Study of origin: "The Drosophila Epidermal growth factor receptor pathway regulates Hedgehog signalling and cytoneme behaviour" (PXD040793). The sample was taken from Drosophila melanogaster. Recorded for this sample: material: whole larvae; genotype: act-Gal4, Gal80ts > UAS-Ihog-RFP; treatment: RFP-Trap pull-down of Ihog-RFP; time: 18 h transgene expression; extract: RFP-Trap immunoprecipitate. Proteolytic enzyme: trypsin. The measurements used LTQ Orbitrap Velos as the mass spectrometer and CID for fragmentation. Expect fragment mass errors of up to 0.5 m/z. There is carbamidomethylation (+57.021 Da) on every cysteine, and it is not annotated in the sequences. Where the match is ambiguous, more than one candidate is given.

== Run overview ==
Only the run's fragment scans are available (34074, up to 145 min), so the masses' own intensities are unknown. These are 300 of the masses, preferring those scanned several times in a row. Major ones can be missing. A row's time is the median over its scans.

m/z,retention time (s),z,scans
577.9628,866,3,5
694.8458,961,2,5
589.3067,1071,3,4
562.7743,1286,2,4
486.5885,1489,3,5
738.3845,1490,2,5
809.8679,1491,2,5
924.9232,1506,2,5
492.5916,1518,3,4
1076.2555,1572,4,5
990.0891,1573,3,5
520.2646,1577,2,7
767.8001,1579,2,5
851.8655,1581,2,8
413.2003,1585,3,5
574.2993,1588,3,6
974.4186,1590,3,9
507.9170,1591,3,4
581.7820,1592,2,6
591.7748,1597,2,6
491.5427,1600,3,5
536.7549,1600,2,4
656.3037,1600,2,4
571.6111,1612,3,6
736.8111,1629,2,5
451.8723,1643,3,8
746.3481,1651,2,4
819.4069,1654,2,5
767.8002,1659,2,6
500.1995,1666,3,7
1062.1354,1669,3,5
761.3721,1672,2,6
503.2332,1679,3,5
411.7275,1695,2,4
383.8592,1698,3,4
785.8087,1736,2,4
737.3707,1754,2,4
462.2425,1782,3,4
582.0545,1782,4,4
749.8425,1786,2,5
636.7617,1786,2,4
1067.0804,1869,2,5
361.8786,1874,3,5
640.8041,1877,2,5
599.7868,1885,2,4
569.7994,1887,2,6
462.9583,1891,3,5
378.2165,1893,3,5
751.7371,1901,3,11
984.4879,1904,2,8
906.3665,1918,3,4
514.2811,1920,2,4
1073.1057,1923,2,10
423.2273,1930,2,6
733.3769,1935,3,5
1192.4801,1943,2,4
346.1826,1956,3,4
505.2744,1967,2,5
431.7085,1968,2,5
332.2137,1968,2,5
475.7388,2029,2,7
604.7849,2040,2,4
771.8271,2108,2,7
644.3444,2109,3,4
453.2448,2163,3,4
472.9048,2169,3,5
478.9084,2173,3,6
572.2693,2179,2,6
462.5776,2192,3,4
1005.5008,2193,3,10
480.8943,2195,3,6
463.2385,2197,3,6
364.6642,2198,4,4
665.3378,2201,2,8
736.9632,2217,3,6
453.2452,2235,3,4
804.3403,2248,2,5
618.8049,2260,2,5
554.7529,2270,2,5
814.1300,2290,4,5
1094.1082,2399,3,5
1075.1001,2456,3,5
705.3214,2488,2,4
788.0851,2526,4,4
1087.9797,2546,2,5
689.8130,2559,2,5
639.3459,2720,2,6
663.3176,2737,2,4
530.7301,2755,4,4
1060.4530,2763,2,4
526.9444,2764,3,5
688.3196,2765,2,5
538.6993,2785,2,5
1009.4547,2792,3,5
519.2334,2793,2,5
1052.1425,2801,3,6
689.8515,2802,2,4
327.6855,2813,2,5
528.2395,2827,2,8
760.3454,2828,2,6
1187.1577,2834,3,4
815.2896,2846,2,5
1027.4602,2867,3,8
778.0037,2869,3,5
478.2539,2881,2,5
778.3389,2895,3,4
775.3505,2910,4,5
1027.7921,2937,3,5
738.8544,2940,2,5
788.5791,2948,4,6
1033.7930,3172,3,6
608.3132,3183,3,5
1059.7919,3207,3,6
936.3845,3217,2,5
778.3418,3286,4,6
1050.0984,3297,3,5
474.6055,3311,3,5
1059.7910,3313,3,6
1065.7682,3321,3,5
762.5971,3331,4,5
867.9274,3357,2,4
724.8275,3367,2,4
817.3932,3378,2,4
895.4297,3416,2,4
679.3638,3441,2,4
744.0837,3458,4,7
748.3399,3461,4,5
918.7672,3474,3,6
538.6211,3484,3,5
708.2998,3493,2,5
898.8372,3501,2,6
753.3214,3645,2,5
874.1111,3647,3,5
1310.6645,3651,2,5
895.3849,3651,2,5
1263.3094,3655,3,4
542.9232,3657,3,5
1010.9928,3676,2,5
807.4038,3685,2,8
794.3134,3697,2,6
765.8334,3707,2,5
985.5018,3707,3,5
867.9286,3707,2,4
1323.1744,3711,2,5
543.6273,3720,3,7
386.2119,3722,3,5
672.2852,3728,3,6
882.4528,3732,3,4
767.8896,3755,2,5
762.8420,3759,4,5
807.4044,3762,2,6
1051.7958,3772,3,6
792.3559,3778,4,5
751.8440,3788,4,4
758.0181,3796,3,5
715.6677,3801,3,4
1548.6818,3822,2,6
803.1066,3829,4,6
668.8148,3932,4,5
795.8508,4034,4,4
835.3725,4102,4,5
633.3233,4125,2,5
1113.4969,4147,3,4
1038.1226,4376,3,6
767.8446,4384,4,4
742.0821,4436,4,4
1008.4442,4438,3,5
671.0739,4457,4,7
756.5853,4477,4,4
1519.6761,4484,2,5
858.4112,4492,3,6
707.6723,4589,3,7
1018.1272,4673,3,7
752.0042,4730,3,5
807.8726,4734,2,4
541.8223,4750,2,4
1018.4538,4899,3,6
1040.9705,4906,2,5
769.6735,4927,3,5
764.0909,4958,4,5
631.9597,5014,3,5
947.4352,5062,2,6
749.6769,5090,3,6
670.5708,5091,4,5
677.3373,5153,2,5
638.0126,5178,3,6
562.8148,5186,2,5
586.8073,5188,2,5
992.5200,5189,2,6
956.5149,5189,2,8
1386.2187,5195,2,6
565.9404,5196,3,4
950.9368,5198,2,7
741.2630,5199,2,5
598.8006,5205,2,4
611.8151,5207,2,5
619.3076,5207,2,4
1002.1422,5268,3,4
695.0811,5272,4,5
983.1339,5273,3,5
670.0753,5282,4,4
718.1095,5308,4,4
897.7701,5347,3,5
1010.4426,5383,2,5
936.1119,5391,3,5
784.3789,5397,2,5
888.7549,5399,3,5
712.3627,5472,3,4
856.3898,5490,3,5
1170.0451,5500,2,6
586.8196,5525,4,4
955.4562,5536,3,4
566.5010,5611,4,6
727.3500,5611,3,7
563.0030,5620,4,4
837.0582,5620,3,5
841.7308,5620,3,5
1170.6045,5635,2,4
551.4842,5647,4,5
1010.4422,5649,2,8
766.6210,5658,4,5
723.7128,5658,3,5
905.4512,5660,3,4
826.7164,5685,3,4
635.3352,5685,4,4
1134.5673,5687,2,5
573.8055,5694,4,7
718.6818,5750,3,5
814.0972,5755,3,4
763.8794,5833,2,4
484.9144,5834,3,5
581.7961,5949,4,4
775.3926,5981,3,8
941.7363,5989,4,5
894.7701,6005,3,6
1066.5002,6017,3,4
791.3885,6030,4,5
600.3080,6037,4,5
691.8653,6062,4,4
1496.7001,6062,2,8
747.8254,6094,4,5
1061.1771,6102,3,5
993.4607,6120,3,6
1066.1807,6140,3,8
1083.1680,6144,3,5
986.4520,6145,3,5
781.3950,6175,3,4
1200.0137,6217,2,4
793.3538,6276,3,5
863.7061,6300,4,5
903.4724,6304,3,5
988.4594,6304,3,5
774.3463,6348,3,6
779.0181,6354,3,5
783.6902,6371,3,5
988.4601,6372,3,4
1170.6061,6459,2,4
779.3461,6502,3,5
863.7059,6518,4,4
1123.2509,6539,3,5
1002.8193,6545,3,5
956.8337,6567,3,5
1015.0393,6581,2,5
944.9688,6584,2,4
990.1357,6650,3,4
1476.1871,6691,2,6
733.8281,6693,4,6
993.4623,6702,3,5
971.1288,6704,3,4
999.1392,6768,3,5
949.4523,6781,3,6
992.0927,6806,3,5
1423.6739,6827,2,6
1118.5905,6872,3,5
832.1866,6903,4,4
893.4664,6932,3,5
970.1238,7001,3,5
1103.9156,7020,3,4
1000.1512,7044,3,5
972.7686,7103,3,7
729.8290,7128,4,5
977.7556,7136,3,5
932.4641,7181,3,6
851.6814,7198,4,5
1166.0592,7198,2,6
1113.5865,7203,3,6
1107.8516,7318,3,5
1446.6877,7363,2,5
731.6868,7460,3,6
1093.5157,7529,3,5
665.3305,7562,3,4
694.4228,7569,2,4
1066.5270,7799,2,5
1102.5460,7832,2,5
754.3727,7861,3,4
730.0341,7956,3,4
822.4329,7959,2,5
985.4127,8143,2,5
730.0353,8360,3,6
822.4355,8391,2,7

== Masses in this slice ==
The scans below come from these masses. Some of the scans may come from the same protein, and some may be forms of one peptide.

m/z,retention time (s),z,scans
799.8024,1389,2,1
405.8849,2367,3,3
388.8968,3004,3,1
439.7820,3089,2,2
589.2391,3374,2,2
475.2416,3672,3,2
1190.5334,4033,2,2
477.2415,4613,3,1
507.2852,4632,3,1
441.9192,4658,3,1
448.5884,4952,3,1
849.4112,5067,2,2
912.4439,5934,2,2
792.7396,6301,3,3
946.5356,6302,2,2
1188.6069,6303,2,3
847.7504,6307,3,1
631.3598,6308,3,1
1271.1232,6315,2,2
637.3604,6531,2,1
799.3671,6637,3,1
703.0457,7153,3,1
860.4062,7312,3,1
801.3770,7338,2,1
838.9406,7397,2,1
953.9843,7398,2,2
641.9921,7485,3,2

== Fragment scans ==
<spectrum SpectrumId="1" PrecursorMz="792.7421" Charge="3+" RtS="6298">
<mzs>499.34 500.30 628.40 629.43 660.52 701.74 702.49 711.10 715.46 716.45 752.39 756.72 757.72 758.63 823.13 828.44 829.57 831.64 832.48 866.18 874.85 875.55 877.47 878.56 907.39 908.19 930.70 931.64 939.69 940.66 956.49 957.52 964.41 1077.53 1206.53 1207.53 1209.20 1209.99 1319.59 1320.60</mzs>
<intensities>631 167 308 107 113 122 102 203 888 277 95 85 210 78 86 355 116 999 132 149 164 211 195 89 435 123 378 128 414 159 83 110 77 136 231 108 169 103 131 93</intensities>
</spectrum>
Candidates, best first:
- LSYGEQQASLEITQISEPINR 99%
From: LD36566p (CG1532, Q7K0S8)
Peaks accounted for:
831.64 b15 2+
715.46 y6
499.34 y4
939.69 b17 2+
930.70 b17-H2O 2+
828.44 y7
628.40 y5
716.45 y6 iso1
1206.53 b11
711.10 b13 2+
877.47 b8
500.30 y4 iso1
874.85 b16 2+
866.18 b16-H2O 2+
1077.53 b10
1319.59 b12
829.57 y7 iso1
660.52 b12 2+
1207.53 b11 iso1
629.43 y5 iso1
1320.60 b12 iso1
878.56 b8 iso1
956.49 y8
964.41 b9

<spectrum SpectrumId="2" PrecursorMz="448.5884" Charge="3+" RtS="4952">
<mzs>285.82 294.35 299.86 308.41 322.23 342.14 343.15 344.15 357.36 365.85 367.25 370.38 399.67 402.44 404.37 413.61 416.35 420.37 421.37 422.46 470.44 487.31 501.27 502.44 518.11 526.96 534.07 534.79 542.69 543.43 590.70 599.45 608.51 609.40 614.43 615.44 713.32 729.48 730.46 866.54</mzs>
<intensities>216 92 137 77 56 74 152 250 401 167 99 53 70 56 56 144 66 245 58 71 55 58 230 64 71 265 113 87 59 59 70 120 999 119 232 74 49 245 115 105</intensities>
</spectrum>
Candidates, best first:
- KYWHDLLQLK 99%
From: LD36566p (CG1532, Q7K0S8)
Peaks accounted for:
608.51 y9 2+
526.96 y8 2+
729.48 y6
614.43 y5
501.27 y4
599.45 b9 2+ or y9-H2O 2+
534.07 b8-H2O 2+
866.54 y7
422.46 b6 2+
502.44 y4 iso1
713.32 b5-NH3

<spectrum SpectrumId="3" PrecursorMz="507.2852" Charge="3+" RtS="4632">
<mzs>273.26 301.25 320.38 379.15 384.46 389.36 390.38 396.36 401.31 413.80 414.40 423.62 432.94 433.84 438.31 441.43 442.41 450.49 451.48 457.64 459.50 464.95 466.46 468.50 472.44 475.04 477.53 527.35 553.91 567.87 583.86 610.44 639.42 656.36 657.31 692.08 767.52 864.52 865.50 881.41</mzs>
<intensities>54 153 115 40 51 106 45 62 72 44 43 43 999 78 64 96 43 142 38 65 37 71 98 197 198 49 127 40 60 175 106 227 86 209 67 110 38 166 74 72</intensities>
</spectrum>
Candidates, best first:
- HYLLEPGAHITLR 99%
From: RE45246p (CG7889, Q8SYQ1)
Peaks accounted for:
432.94 y8 2+
610.44 y11 2+
656.36 b5
864.52 y8
301.25 b2
320.38 y5 2+
692.08 y12 2+
389.36 y3
441.43 b8 2+
639.42 y5
865.50 y8 iso1
881.41 b8
657.31 b5 iso1
553.91 y10 2+
384.46 y7 2+
527.35 b4
767.52 y7

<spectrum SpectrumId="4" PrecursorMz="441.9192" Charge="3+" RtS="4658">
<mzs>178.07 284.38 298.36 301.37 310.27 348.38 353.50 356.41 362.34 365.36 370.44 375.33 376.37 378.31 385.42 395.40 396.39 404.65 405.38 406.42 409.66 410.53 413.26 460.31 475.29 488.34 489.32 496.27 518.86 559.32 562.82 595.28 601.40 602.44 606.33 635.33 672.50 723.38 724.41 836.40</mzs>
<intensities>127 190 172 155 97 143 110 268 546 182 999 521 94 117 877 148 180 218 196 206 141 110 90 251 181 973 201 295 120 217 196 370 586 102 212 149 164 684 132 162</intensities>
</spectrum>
Candidates, best first:
- DHTAAVQIISIR 99%
From: RE45246p (CG7889, Q8SYQ1)
Peaks accounted for:
488.34 y4
723.38 b7
601.40 y5
362.34 b7 2+
375.33 y3
595.28 b6
496.27 b5
356.41 y6-H2O 2+
489.32 y4 iso1
365.36 y6 2+
475.29 b9 2+
298.36 b6 2+
836.40 b8
301.37 y5 2+
724.41 b7 iso1
518.86 b10 2+
602.44 y5 iso1
376.37 y3 iso1

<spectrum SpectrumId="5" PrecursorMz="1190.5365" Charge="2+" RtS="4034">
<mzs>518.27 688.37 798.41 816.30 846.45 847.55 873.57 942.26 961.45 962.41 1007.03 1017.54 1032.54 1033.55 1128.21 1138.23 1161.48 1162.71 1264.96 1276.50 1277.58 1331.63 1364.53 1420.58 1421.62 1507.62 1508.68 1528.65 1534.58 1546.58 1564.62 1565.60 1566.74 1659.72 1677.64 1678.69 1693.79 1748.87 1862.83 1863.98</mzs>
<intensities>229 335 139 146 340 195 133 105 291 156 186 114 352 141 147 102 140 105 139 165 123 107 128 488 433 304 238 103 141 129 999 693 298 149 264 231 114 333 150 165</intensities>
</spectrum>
Candidates, best first:
- AASDASEALGSGSDEADSAGISGAQR 90%
From: ATP-citrate synthase (Acly, E2QCF1)
Peaks accounted for:
1564.62 y17
1565.60 y17 iso1
1420.58 y15
1421.62 y15 iso1
1032.54 y11
846.45 y9
688.37 y7
1748.87 y19
1507.62 y16
961.45 y10
1677.64 y18
1508.68 y16 iso1
1678.69 y18 iso1
518.27 y5
847.55 y9 iso1
1863.98 b21 iso1
1276.50 y13
962.41 y10 iso1
1862.83 b21
1659.72 y18-H2O
816.30 b9
1534.58 b17
1033.55 y11 iso1
1161.48 y12
798.41 b9-H2O
873.57 b10
1546.58 y17-H2O
1277.58 y13 iso1
1017.54 b12
942.26 b11-H2O

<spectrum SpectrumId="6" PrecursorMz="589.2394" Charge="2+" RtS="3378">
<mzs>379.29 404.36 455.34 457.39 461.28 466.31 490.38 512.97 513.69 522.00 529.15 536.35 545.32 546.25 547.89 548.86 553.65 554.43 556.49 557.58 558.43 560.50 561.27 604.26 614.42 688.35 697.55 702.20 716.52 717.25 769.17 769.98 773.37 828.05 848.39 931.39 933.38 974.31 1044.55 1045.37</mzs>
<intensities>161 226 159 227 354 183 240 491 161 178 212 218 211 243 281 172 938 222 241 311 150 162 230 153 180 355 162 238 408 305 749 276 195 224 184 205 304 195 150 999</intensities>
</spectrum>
Candidates, best first: none found

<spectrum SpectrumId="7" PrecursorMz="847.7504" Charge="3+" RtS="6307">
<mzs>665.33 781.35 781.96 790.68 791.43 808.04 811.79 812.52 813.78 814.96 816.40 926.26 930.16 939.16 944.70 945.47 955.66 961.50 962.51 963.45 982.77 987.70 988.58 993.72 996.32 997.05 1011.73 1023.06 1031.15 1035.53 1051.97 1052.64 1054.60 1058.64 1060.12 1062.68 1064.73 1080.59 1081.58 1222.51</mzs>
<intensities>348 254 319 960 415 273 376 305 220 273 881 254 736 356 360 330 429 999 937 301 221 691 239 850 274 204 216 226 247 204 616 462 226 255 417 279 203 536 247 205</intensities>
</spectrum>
Candidates, best first:
- TGYVEDPTVSNDSNTPTYALGVLK 60%
- anything else 40%
From: Glucose-6-phosphate 1-dehydrogenase (G6pd, P12646), if the peptide is right
Peaks accounted for:
961.50 y9
790.68 y15 2+
939.16 y18 2+
665.33 b6
1062.68 y10
1054.60 b20-H2O 2+

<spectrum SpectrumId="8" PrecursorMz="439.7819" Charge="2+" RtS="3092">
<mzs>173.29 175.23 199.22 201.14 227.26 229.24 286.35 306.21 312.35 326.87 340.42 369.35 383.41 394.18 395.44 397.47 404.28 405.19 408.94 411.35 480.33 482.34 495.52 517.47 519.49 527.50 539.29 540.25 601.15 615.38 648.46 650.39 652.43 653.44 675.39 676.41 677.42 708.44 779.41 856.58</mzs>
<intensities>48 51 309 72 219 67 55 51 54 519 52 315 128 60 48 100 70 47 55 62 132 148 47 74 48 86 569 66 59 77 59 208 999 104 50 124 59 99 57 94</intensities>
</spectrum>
Candidates, best first:
- LILGIGHR 99%
From: ATP-citrate synthase (Acly, E2QCF1)
Peaks accounted for:
652.43 y6
539.29 y5
326.87 y6 2+
369.35 y3
199.22 a2
227.26 b2
482.34 y4
383.41 y7 2+
653.44 y6 iso1
397.47 b4
540.25 y5 iso1
340.42 b3
175.23 y1

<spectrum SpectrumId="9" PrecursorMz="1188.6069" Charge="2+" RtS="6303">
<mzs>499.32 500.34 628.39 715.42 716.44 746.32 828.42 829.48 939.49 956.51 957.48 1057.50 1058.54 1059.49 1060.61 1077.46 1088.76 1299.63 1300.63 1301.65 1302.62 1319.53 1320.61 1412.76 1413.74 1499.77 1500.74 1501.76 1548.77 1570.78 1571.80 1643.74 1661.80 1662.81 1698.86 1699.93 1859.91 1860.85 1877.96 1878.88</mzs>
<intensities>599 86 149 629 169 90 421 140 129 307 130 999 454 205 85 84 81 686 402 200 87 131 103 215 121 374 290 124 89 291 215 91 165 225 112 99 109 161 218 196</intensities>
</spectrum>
Same neutral mass as scan 1, at another charge and at about the same time. Recurring here: that scan's b10, b12, y4, y5, y6, y7 and y8.
Candidates, best first:
- LSYGEQQASLEITQISEPINR 99%
From: LD36566p (CG1532, Q7K0S8)
Peaks accounted for:
1057.50 y9
1299.63 y11
715.42 y6
499.32 y4
1058.54 y9 iso1
828.42 y7
1300.63 y11 iso1
1499.77 y13
956.51 y8
1570.78 y14
1500.74 y13 iso1
1877.96 b17
1571.80 y14 iso1
1412.76 y12
1878.88 b17 iso1
716.44 y6 iso1
1661.80 b15
1860.85 b17-NH3
628.39 y5
829.48 y7 iso1
1319.53 b12
957.48 y8 iso1
939.49 y8-NH3
1413.74 y12 iso1
1698.86 y15
1859.91 b17-H2O
1320.61 b12 iso1
1699.93 y15 iso1
1643.74 b15-H2O
1548.77 b14
500.34 y4 iso1
1077.46 b10
1088.76 y19 2+

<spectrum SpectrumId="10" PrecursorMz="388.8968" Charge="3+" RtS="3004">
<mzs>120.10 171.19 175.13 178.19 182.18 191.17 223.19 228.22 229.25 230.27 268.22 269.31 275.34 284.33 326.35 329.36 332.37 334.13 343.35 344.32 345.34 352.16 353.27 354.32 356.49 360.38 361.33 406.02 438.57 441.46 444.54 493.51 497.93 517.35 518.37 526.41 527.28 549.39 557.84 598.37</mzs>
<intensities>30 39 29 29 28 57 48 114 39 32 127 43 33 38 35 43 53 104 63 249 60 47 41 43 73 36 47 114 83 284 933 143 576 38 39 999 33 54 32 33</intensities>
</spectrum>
Candidates, best first:
- LGLAVIHGEQK 99%
From: GH23275p (Dmel\CG2246, Q9VA53)
Peaks accounted for:
526.41 y10 2+
497.93 y9 2+
441.46 y8 2+
406.02 y7 2+
171.19 b2
598.37 y5

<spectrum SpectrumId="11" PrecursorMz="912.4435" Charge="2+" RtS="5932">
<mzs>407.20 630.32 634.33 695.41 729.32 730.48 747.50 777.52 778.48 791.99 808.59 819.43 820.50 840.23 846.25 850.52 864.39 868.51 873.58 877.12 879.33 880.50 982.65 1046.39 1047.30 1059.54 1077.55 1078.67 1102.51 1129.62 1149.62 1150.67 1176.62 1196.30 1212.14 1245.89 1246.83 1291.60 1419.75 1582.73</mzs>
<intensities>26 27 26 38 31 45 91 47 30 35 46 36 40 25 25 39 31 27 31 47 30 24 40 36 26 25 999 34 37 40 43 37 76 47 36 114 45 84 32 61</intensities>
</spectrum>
Candidates, best first:
- IQYQDVPGDIFEGNTK 90%
From: Glucose-6-phosphate 1-dehydrogenase (G6pd, P12646)
Peaks accounted for:
1077.55 y10
747.50 b6
1291.60 y12
1176.62 y11
1582.73 y14
808.59 y7
730.48 b6-NH3
1129.62 b10
695.41 y6
791.99 y14 2+
1078.67 y10 iso1
1419.75 y13
729.32 b6-H2O
873.58 a8
630.32 b5-H2O
1059.54 y10-H2O

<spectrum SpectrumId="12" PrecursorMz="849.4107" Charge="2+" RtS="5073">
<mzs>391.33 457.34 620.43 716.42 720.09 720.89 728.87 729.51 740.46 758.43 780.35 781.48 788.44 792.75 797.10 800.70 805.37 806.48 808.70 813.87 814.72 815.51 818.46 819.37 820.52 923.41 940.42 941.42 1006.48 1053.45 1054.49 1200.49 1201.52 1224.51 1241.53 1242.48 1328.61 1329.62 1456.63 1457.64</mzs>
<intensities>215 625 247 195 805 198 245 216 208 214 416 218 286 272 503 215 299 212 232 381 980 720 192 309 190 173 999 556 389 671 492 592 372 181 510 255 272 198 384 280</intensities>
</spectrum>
Candidates, best first:
- LQQQFLCCYPVNK 99%
From: RE45246p (CG7889, Q8SYQ1)
Peaks accounted for:
940.42 y7
1053.45 y8
457.34 y4
1200.49 y9
941.42 y7 iso1
1241.53 b9
1054.49 y8 iso1
780.35 y6
1456.63 y11
1201.52 y9 iso1
1457.64 y11 iso1
792.75 y12 2+
1328.61 y10
1242.48 b9 iso1
620.43 y5
728.87 y11 2+
781.48 y6 iso1
758.43 b6
740.46 b6-H2O
1329.62 y10 iso1
1224.51 b9-NH3
923.41 y7-NH3

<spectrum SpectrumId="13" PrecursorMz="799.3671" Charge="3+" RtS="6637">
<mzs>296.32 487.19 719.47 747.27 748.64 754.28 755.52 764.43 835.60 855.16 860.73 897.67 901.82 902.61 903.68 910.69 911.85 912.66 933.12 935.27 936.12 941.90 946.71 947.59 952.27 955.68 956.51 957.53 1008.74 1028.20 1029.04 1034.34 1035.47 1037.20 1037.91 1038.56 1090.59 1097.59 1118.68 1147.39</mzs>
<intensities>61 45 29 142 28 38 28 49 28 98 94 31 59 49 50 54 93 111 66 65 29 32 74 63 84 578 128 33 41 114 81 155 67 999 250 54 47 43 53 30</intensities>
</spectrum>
Candidates, best first:
- CYYSNTDAIIYVVDSADRDR 90%
From: ADP-ribosylation factor-like protein 1 (Arl1, P25160)
Peaks accounted for:
1037.20 y18 2+
955.68 y17 2+
747.27 y13 2+
1028.20 y18-H2O 2+
855.16 y15 2+
911.85 y16 2+
1118.68 y19 2+
487.19 b3
719.47 y6

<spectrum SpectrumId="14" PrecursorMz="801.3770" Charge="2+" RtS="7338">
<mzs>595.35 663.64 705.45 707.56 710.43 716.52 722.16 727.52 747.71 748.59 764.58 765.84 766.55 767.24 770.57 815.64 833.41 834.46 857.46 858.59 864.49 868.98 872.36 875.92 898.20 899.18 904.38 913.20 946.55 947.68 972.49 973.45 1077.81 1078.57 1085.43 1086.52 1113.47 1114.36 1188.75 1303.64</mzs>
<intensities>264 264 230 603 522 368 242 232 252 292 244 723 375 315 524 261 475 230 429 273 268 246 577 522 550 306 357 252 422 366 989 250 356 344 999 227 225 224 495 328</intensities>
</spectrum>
Candidates, best first:
- AVQSMLDFDFICR 99%
From: ATP-citrate synthase (Acly, E2QCF1)
Peaks accounted for:
1085.43 y8
972.49 y7
765.84 y12 2+
710.43 y5
857.46 y6
716.52 y11 2+
1303.64 y10
858.59 y6 iso1
864.49 a8
595.35 y4
973.45 y7 iso1
1086.52 y8 iso1

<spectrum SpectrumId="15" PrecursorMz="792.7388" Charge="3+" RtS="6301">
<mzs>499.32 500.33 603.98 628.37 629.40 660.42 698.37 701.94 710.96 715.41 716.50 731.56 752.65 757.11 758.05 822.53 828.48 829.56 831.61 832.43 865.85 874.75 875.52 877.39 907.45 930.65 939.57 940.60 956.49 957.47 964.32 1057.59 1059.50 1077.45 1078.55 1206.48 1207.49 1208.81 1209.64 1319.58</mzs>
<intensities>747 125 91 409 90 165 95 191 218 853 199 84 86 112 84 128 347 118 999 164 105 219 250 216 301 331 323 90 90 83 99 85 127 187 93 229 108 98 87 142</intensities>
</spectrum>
The same neutral mass as scan 9, at another charge and at about the same time. Shared peaks include that scan's b10, b12, y4, y5, y6, y7, y8 and y9.
Candidates, best first:
- LSYGEQQASLEITQISEPINR 99%
From: LD36566p (CG1532, Q7K0S8)
Peaks accounted for:
831.61 b15 2+
715.41 y6
499.32 y4
628.37 y5
828.48 y7
930.65 b17-H2O 2+
939.57 b17 2+
1206.48 b11
710.96 b13 2+
877.39 b8
716.50 y6 iso1
701.94 b13-H2O 2+
1077.45 b10
660.42 b12 2+
1319.58 b12
822.53 b15-H2O 2+
1059.50 b10-H2O
500.33 y4 iso1
829.56 y7 iso1
1207.49 b11 iso1
964.32 b9
1078.55 b10 iso1
603.98 b11 2+
956.49 y8
629.40 y5 iso1
1057.59 y9

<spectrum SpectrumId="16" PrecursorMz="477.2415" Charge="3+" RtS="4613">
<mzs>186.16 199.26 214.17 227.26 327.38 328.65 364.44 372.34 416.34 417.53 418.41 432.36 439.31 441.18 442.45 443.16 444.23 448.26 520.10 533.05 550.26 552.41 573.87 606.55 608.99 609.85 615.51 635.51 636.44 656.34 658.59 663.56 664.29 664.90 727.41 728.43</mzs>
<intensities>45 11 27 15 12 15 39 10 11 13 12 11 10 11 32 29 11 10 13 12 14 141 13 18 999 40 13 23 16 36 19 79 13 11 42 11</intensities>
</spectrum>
Candidates, best first:
- NVLFAHLDESER 99%
From: cAMP-dependent protein kinase type I regulatory subunit (Pka-R1, P16905)
Peaks accounted for:
608.99 y10 2+
552.41 y9 2+
186.16 a2
443.16 y7 2+
214.17 b2
635.51 y5

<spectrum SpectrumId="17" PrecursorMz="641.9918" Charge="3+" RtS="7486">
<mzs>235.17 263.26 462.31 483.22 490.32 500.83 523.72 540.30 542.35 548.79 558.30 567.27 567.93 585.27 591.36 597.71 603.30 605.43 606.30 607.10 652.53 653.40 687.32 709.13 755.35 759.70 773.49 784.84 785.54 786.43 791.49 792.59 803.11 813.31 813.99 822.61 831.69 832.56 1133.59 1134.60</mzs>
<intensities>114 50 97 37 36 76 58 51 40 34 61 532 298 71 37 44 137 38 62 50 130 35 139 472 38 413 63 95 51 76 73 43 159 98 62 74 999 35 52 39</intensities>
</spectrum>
Candidates, best first:
- DFGSTLGIPLHVFGPETH 99%
From: ATP-citrate synthase (Acly, E2QCF1)
Peaks accounted for:
831.69 y16 2+
567.27 y10 2+
709.13 y13 2+
759.70 y14 2+
803.11 y15 2+
687.32 y6
603.30 b6-H2O
652.53 y12 2+
235.17 a2
462.31 y8 2+
786.43 y7
822.61 y16-H2O 2+
791.49 b8
773.49 b8-H2O
558.30 y10-H2O 2+
1133.59 y10
540.30 y5
263.26 b2
792.59 b8 iso1
1134.60 y10 iso1
483.22 y4
490.32 b5-H2O

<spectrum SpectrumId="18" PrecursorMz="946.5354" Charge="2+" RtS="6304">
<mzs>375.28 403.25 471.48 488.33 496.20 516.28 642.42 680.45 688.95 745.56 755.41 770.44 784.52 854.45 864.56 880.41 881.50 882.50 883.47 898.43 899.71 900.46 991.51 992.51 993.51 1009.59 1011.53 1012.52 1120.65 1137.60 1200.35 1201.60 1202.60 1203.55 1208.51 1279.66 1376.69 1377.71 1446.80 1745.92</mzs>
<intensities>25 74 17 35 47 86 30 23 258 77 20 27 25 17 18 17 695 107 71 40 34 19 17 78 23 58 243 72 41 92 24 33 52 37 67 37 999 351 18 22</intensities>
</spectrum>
Candidates, best first:
- IAFAIPAAQQPPLQEAVK 99%
From: LD36566p (CG1532, Q7K0S8)
Peaks accounted for:
1376.69 y13
881.50 y8
1377.71 y13 iso1
688.95 y13 2+
1011.53 b10
882.50 y8 iso1
1137.60 y10
516.28 b5
992.51 y9-NH3
745.56 y14 2+
403.25 b4
1012.52 b10 iso1
883.47 b9
1208.51 y11
1009.59 y9
1120.65 y10-NH3
1279.66 y12
488.33 a5
784.52 y7
375.28 a4
1745.92 b17
755.41 b8
1446.80 b14
991.51 y9-H2O

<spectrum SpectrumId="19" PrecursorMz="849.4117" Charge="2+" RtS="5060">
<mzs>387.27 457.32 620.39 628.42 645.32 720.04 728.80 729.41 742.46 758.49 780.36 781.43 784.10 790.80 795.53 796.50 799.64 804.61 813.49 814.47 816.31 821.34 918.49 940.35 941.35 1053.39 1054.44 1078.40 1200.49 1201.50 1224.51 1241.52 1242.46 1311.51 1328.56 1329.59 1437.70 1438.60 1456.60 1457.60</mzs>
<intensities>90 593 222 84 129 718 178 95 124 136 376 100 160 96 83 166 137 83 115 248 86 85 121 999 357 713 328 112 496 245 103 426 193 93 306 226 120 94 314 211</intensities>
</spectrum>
Same precursor as scan 12 and at about the same time. Shared peaks include scan 12's y5, y6, y7, y8, y9, y10, y11 and y11 2+.
Candidates, best first:
- LQQQFLCCYPVNK 99%
From: RE45246p (CG7889, Q8SYQ1)
Peaks accounted for:
940.35 y7
1053.39 y8
457.32 y4
1200.49 y9
1241.52 b9
780.36 y6
941.35 y7 iso1
1054.44 y8 iso1
1456.60 y11
1328.56 y10
1201.50 y9 iso1
1329.59 y10 iso1
620.39 y5
1457.60 y11 iso1
1242.46 b9 iso1
728.80 y11 2+
758.49 b6
645.32 b5
918.49 b7
1437.70 b11
1078.40 b8
1224.51 b9-NH3
781.43 y6 iso1
1438.60 b11 iso1
1311.51 y10-NH3
628.42 b5-NH3

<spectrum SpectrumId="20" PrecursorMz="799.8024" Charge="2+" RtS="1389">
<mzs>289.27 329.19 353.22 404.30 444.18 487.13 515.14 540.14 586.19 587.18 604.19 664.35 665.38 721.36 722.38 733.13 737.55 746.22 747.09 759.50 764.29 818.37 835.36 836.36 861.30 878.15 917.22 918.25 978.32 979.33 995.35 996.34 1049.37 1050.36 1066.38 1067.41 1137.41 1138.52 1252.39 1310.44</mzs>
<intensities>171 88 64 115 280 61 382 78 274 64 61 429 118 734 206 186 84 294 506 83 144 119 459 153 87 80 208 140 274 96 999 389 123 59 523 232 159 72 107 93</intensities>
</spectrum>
Candidates, best first:
- EGCDAACNGPYDNR 99%
From: LD36566p (CG1532, Q7K0S8)
Peaks accounted for:
995.35 y8
721.36 y6
1066.38 y9
835.36 y7
664.35 y5
996.34 y8 iso1
515.14 b5-H2O
746.22 b7-H2O
444.18 b4-H2O
586.19 b6-H2O
978.32 y8-NH3
1067.41 y9 iso1
917.22 b9-H2O
722.38 y6 iso1
289.27 y2
1137.41 y10
836.36 y7 iso1
764.29 b7
918.25 b9-H2O iso1
1049.37 y9-NH3
818.37 y7-NH3
665.38 y5 iso1
404.30 y3
1252.39 y11
979.33 y8-NH3 iso1
1310.44 b12
329.19 b3-H2O
861.30 b8-NH3
878.15 b8
1138.52 y10 iso1
587.18 b6-H2O iso1
604.19 b6
1050.36 y9-NH3 iso1

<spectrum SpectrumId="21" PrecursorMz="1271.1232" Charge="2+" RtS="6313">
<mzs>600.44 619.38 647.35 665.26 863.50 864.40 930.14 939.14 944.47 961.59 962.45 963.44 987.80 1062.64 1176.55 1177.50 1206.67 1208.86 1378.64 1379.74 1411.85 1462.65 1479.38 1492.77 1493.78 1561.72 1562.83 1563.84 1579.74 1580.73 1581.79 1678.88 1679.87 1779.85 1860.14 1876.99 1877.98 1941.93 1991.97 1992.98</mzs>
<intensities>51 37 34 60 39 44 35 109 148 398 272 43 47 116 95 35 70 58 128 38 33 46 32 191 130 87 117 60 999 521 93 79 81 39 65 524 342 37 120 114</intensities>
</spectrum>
Candidates, best first:
- TGYVEDPTVSNDSNTPTYALGVLK 99%
From: Glucose-6-phosphate 1-dehydrogenase (G6pd, P12646)
Peaks accounted for:
1579.74 y15
1876.99 y18
961.59 y9
1877.98 y18 iso1
962.45 b9
1492.77 y14
944.47 b9-H2O
1493.78 y14 iso1
1378.64 y13
1991.97 y19
1062.64 y10
1992.98 y19 iso1
939.14 y18 2+
1176.55 y11
1561.72 y15-H2O
1679.87 y16 iso1
1678.88 y16
665.26 b6
600.44 y6
1462.65 b14-NH3
864.40 y8
963.44 b9 iso1
863.50 b8
1779.85 y17
1379.74 y13 iso1
1941.93 b18
1177.50 y11 iso1
930.14 y18-H2O 2+
647.35 b6-H2O

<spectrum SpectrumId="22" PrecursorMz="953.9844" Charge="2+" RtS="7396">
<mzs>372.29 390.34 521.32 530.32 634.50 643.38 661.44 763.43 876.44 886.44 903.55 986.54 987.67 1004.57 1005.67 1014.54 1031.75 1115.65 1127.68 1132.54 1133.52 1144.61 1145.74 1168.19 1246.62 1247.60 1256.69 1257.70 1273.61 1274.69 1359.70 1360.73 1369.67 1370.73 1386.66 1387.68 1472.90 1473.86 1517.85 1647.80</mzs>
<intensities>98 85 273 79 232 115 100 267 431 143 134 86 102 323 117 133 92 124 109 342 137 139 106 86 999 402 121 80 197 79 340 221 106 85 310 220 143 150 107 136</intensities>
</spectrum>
Candidates, best first:
- TGFELLNQQLEIMENK 99%
From: Glucose-6-phosphate 1-dehydrogenase (G6pd, P12646)
Peaks accounted for:
1246.62 y10
876.44 y7
1247.60 y10 iso1
1132.54 y9
1359.70 y11
1004.57 y8
1386.66 b12
521.32 y4
763.43 y6
634.50 y5
1360.73 y11 iso1
1387.68 b12 iso1
1273.61 b11
1473.86 y12 iso1
1472.90 y12
886.44 b8-NH3
1144.61 b10
1133.52 y9 iso1
903.55 b8
1014.54 b9-NH3
1115.65 y9-NH3
1256.69 b11-NH3
1005.67 y8 iso1
643.38 b6-H2O
1127.68 b10-NH3
1517.85 b13
1369.67 b12-NH3
1145.74 b10 iso1
661.44 b6
372.29 y3-H2O
1031.75 b9
986.54 y8-H2O
1370.73 b12-NH3 iso1
390.34 y3
1257.70 b11-NH3 iso1
530.32 b5-H2O
1274.69 b11 iso1

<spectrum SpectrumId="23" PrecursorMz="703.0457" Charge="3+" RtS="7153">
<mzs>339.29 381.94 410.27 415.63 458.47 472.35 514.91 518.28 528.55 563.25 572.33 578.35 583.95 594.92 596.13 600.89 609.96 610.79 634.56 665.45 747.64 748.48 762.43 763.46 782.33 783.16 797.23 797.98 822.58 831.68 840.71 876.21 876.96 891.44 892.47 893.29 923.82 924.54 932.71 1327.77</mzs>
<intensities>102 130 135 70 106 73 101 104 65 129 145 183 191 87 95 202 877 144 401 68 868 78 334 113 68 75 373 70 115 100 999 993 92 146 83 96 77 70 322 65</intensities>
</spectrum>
Candidates, best first:
- ENIASVLITFKEPFGTQGR 99%
From: Glucose-6-phosphate 1-dehydrogenase (G6pd, P12646)
Peaks accounted for:
840.71 y15 2+
876.21 y16 2+
747.64 y13 2+
634.56 y11 2+
797.23 y14 2+
762.43 y7
932.71 y17 2+
583.95 y10 2+
891.44 y8
410.27 b4-H2O
381.94 y7 2+
822.58 b8-H2O
763.46 y7 iso1
518.28 y5
831.68 y15-H2O 2+
892.47 y8 iso1
924.54 b9-NH3
665.45 y6
1327.77 b12-H2O

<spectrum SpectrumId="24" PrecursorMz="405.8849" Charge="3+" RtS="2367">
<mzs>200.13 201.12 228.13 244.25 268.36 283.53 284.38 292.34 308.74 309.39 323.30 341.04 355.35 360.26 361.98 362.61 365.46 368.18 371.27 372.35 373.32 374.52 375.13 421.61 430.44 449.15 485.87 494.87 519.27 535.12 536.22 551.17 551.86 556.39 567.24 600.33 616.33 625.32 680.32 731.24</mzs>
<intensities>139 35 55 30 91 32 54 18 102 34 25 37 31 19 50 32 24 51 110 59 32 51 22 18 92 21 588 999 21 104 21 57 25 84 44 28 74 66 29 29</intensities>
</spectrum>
Candidates, best first:
- NIEKDPFQPK 99%
From: LD36566p (CG1532, Q7K0S8)
Peaks accounted for:
494.87 y8 2+
485.87 y8-H2O 2+
200.13 a2
535.12 b9 2+
308.74 y5 2+
430.44 y7 2+
616.33 y5
228.13 b2
244.25 y2
731.24 y6
600.33 b5
519.27 y4

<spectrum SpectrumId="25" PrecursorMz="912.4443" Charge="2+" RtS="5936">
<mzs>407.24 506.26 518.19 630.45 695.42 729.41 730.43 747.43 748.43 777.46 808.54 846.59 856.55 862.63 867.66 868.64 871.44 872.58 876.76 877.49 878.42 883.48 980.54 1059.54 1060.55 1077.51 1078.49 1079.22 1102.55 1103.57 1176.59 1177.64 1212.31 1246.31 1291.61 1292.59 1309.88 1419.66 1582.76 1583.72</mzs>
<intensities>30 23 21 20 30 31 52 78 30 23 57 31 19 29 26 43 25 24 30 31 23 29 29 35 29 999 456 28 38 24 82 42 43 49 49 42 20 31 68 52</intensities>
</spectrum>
Same precursor as scan 11 and at about the same time. Recurring here: scan 11's b6, y6, y7, y10, y11, y12, y13 and y14.
Candidates, best first:
- IQYQDVPGDIFEGNTK 99%
From: Glucose-6-phosphate 1-dehydrogenase (G6pd, P12646)
Peaks accounted for:
1077.51 y10
1078.49 y10 iso1
1176.59 y11
747.43 b6
1582.76 y14
808.54 y7
1583.72 y14 iso1
730.43 b6-NH3
1291.61 y12
1177.64 y11 iso1
1292.59 y12 iso1
1059.54 y10-H2O
729.41 b6-H2O
1419.66 y13
748.43 b6 iso1
695.42 y6
883.48 b8-H2O
980.54 y9

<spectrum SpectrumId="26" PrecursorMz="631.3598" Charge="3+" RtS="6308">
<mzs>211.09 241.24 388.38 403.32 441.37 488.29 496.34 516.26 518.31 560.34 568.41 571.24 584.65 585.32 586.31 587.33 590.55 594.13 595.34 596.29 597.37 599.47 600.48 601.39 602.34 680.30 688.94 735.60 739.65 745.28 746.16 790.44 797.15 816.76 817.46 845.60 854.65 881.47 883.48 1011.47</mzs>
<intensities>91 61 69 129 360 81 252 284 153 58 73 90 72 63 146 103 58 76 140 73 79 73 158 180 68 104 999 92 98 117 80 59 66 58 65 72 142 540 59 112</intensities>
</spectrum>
The same neutral mass as scan 18, in a different charge state and at about the same time. The peaks in common include scan 18's b4, b5, b9, b10, y8, y13 2+ and y14 2+.
Candidates, best first:
- IAFAIPAAQQPPLQEAVK 90%
From: LD36566p (CG1532, Q7K0S8)
Peaks accounted for:
688.94 y13 2+
881.47 y8
441.37 y8 2+
516.26 b5
496.34 y9-H2O 2+
854.65 y16 2+
595.34 b6-H2O
403.32 b4
745.28 y14 2+
1011.47 b10
680.30 y13-NH3 2+ or y13-H2O 2+
488.29 a5
596.29 b6-H2O iso1
845.60 y16-H2O 2+
585.32 a6
883.48 b9
560.34 y10-H2O 2+

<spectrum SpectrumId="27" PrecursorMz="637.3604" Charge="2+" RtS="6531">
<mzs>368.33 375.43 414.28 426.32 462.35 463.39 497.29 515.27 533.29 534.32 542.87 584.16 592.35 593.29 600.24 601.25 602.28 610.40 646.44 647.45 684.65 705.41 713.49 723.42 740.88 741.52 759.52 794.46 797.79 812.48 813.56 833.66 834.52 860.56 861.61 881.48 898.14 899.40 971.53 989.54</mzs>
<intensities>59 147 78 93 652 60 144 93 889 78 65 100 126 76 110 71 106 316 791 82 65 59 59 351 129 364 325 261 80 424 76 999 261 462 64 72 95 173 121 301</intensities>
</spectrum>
Candidates, best first:
- GGGLETLLASTVR 99%
From: RE45246p (CG7889, Q8SYQ1)
Peaks accounted for:
533.29 y5
646.44 y6
462.35 y4
860.56 y8
812.48 b9
741.52 b8
723.42 b8-H2O
759.52 y7
610.40 b7-H2O
989.54 y9
794.46 b9-H2O
899.40 b10
375.43 y3
497.29 b6-H2O
971.53 y9-H2O
515.27 b6
647.45 y6 iso1
414.28 b5
534.32 y5 iso1
813.56 b9 iso1
881.48 b10-H2O
542.87 y10-H2O 2+
861.61 y8 iso1
463.39 y4 iso1
713.49 a8

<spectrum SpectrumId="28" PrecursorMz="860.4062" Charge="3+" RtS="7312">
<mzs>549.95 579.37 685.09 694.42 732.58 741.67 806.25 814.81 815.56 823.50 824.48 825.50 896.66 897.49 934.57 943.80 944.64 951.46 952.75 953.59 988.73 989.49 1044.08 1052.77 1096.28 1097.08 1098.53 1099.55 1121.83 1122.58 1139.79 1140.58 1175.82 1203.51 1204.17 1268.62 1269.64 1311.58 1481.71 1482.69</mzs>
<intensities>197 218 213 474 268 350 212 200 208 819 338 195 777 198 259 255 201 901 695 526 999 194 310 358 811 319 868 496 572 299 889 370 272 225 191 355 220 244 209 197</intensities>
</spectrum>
Candidates, best first:
- DDASSQALSDHLAGLFQEDQLYR 99%
From: Glucose-6-phosphate 1-dehydrogenase (G6pd, P12646)
Peaks accounted for:
988.73 y17 2+
951.46 y7
1139.79 y20 2+
1098.53 y8
823.50 y6
1096.28 y19 2+
896.66 y15 2+
952.75 y16 2+
1121.83 b21 2+
1099.55 y8 iso1
694.42 y5
1052.77 y18 2+
1268.62 y10
741.67 b15 2+
824.48 y6 iso1
732.58 b15-H2O 2+
934.57 b18-H2O 2+
943.80 b18 2+ or y16-H2O 2+
1311.58 b13
1203.51 b22 2+
1269.64 y10 iso1
579.37 y4
685.09 b14 2+
1481.71 b15
814.81 b16 2+
549.95 y8 2+
1482.69 b15 iso1

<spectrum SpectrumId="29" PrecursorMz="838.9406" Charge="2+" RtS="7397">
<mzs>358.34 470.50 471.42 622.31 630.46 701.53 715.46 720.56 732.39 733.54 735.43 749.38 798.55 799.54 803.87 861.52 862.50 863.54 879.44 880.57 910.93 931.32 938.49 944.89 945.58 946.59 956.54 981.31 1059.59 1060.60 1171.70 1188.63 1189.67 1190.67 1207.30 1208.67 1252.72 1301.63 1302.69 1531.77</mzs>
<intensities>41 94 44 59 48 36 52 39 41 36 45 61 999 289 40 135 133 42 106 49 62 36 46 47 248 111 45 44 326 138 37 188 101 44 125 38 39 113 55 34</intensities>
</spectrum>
Candidates, best first:
- EFVLENFPACPLLK 99%
From: ATP-citrate synthase (Acly, E2QCF1)
Peaks accounted for:
798.55 y7
1059.59 y9
799.54 y7 iso1
945.58 y8
1188.63 y10
1060.60 y9 iso1
861.52 b7-H2O
1207.30 b10
1301.63 y11
946.59 y8 iso1
879.44 b7
1189.67 y10 iso1
470.50 y4
1302.69 y11 iso1
715.46 b6-NH3
880.57 b7 iso1
630.46 y5
358.34 b3-H2O
732.39 b6
1171.70 y10-NH3
701.53 y6

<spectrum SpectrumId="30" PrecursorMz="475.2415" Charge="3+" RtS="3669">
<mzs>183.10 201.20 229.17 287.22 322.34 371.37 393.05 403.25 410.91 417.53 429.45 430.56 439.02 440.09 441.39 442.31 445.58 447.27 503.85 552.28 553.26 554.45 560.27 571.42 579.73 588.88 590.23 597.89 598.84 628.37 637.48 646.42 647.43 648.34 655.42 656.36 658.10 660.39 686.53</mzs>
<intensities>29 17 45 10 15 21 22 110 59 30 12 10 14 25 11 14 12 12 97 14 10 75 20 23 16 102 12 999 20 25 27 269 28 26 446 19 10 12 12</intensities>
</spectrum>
Candidates, best first:
- LDSTADFICRPK selected as M+1 99%
From: ATP-citrate synthase (Acly, E2QCF1)
Peaks accounted for:
597.89 y10 2+
655.42 y11 2+ or y5-H2O
646.42 y11-H2O 2+
588.88 y10-H2O 2+
503.85 y8 2+
554.45 y9 2+
410.91 y6 2+
229.17 b2
560.27 y4

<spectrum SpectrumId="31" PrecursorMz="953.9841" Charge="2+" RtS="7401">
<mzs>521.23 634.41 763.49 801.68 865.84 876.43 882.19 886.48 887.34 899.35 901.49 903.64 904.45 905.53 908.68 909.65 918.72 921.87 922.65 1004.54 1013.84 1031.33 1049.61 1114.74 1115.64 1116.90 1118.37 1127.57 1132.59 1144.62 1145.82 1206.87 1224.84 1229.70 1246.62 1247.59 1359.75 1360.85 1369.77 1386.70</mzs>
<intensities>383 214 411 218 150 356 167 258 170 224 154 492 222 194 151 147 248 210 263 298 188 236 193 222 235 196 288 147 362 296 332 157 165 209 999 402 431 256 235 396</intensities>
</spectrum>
The same precursor as scan 22 and at about the same time. Recurring here: that scan's y4, y5, y6, y7, y8, y9, y10 and y11.
Candidates, best first:
- TGFELLNQQLEIMENK 99%
From: Glucose-6-phosphate 1-dehydrogenase (G6pd, P12646)
Peaks accounted for:
1246.62 y10
903.64 y15 2+
1359.75 y11
763.49 y6
1247.59 y10 iso1
1386.70 b12
521.23 y4
1132.59 y9
876.43 y7
1004.54 y8
1144.62 b10
886.48 b8-NH3
1360.85 y11 iso1
1369.77 b12-NH3
1115.64 y9-NH3
801.68 y13 2+
634.41 y5
1229.70 y10-NH3
887.34 b8-NH3 iso1
1127.57 b10-NH3

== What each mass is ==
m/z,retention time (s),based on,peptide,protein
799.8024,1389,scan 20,EGCDAACNGPYDNR,LD36566p (Q7K0S8)
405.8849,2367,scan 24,NIEKDPFQPK,LD36566p (Q7K0S8)
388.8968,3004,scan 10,LGLAVIHGEQK,GH23275p (Q9VA53)
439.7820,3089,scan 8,LILGIGHR,Acly
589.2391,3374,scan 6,no label,-
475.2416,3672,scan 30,LDSTADFICRPK selected as M+1,Acly
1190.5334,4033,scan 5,AASDASEALGSGSDEADSAGISGAQR,Acly
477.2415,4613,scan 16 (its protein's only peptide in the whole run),NVLFAHLDESER,Pka-R1 (rests on one peptide)
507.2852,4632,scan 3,HYLLEPGAHITLR,RE45246p (Q8SYQ1)
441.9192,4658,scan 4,DHTAAVQIISIR,RE45246p (Q8SYQ1)
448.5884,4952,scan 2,KYWHDLLQLK,LD36566p (Q7K0S8)
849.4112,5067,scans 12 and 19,LQQQFLCCYPVNK,RE45246p (Q8SYQ1)
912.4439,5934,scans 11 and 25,IQYQDVPGDIFEGNTK,G6pd
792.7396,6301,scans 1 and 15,LSYGEQQASLEITQISEPINR,LD36566p (Q7K0S8)
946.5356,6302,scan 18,IAFAIPAAQQPPLQEAVK,LD36566p (Q7K0S8)
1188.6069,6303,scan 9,LSYGEQQASLEITQISEPINR,LD36566p (Q7K0S8)
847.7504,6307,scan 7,TGYVEDPTVSNDSNTPTYALGVLK (uncertain),"G6pd, if the peptide is right"
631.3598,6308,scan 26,IAFAIPAAQQPPLQEAVK,LD36566p (Q7K0S8)
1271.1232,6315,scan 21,TGYVEDPTVSNDSNTPTYALGVLK,G6pd
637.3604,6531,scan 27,GGGLETLLASTVR,RE45246p (Q8SYQ1)
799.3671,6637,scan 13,CYYSNTDAIIYVVDSADRDR,Arl1
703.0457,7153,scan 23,ENIASVLITFKEPFGTQGR,G6pd
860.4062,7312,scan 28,DDASSQALSDHLAGLFQEDQLYR,G6pd
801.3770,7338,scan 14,AVQSMLDFDFICR,Acly
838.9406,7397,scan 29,EFVLENFPACPLLK,Acly
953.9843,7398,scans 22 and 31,TGFELLNQQLEIMENK,G6pd
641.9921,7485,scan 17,DFGSTLGIPLHVFGPETH,Acly

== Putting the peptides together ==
- Scans 1, 2, 9, 15, 18, 20, 24 and 26: 5 peptides of LD36566p (CG1532, Q7K0S8). These scans cover residues 46-59, 161-170, 181-201, 208-225 and 284-293 of its 293 residues.
- Scans 3, 4, 12, 19 and 27: 4 peptides of RE45246p (CG7889, Q8SYQ1). These scans cover residues 8-20, 103-115, 260-272 and 307-318 of its 319 residues.
- Scans 5, 8, 14, 17, 29 and 30: 6 peptides of ATP-citrate synthase (Acly, E2QCF1). These scans cover residues 222-233, 395-412, 453-478, 503-515, 964-971 and 987-1000 of its 1095 residues.
- Scans 11, 21, 22, 23, 25, 28 and 31: 5 peptides of Glucose-6-phosphate 1-dehydrogenase (G6pd, P12646). These scans cover residues 120-135, 180-202, 232-250, 325-348 and 376-391 of its 524 residues. Scan 7 may belong here too.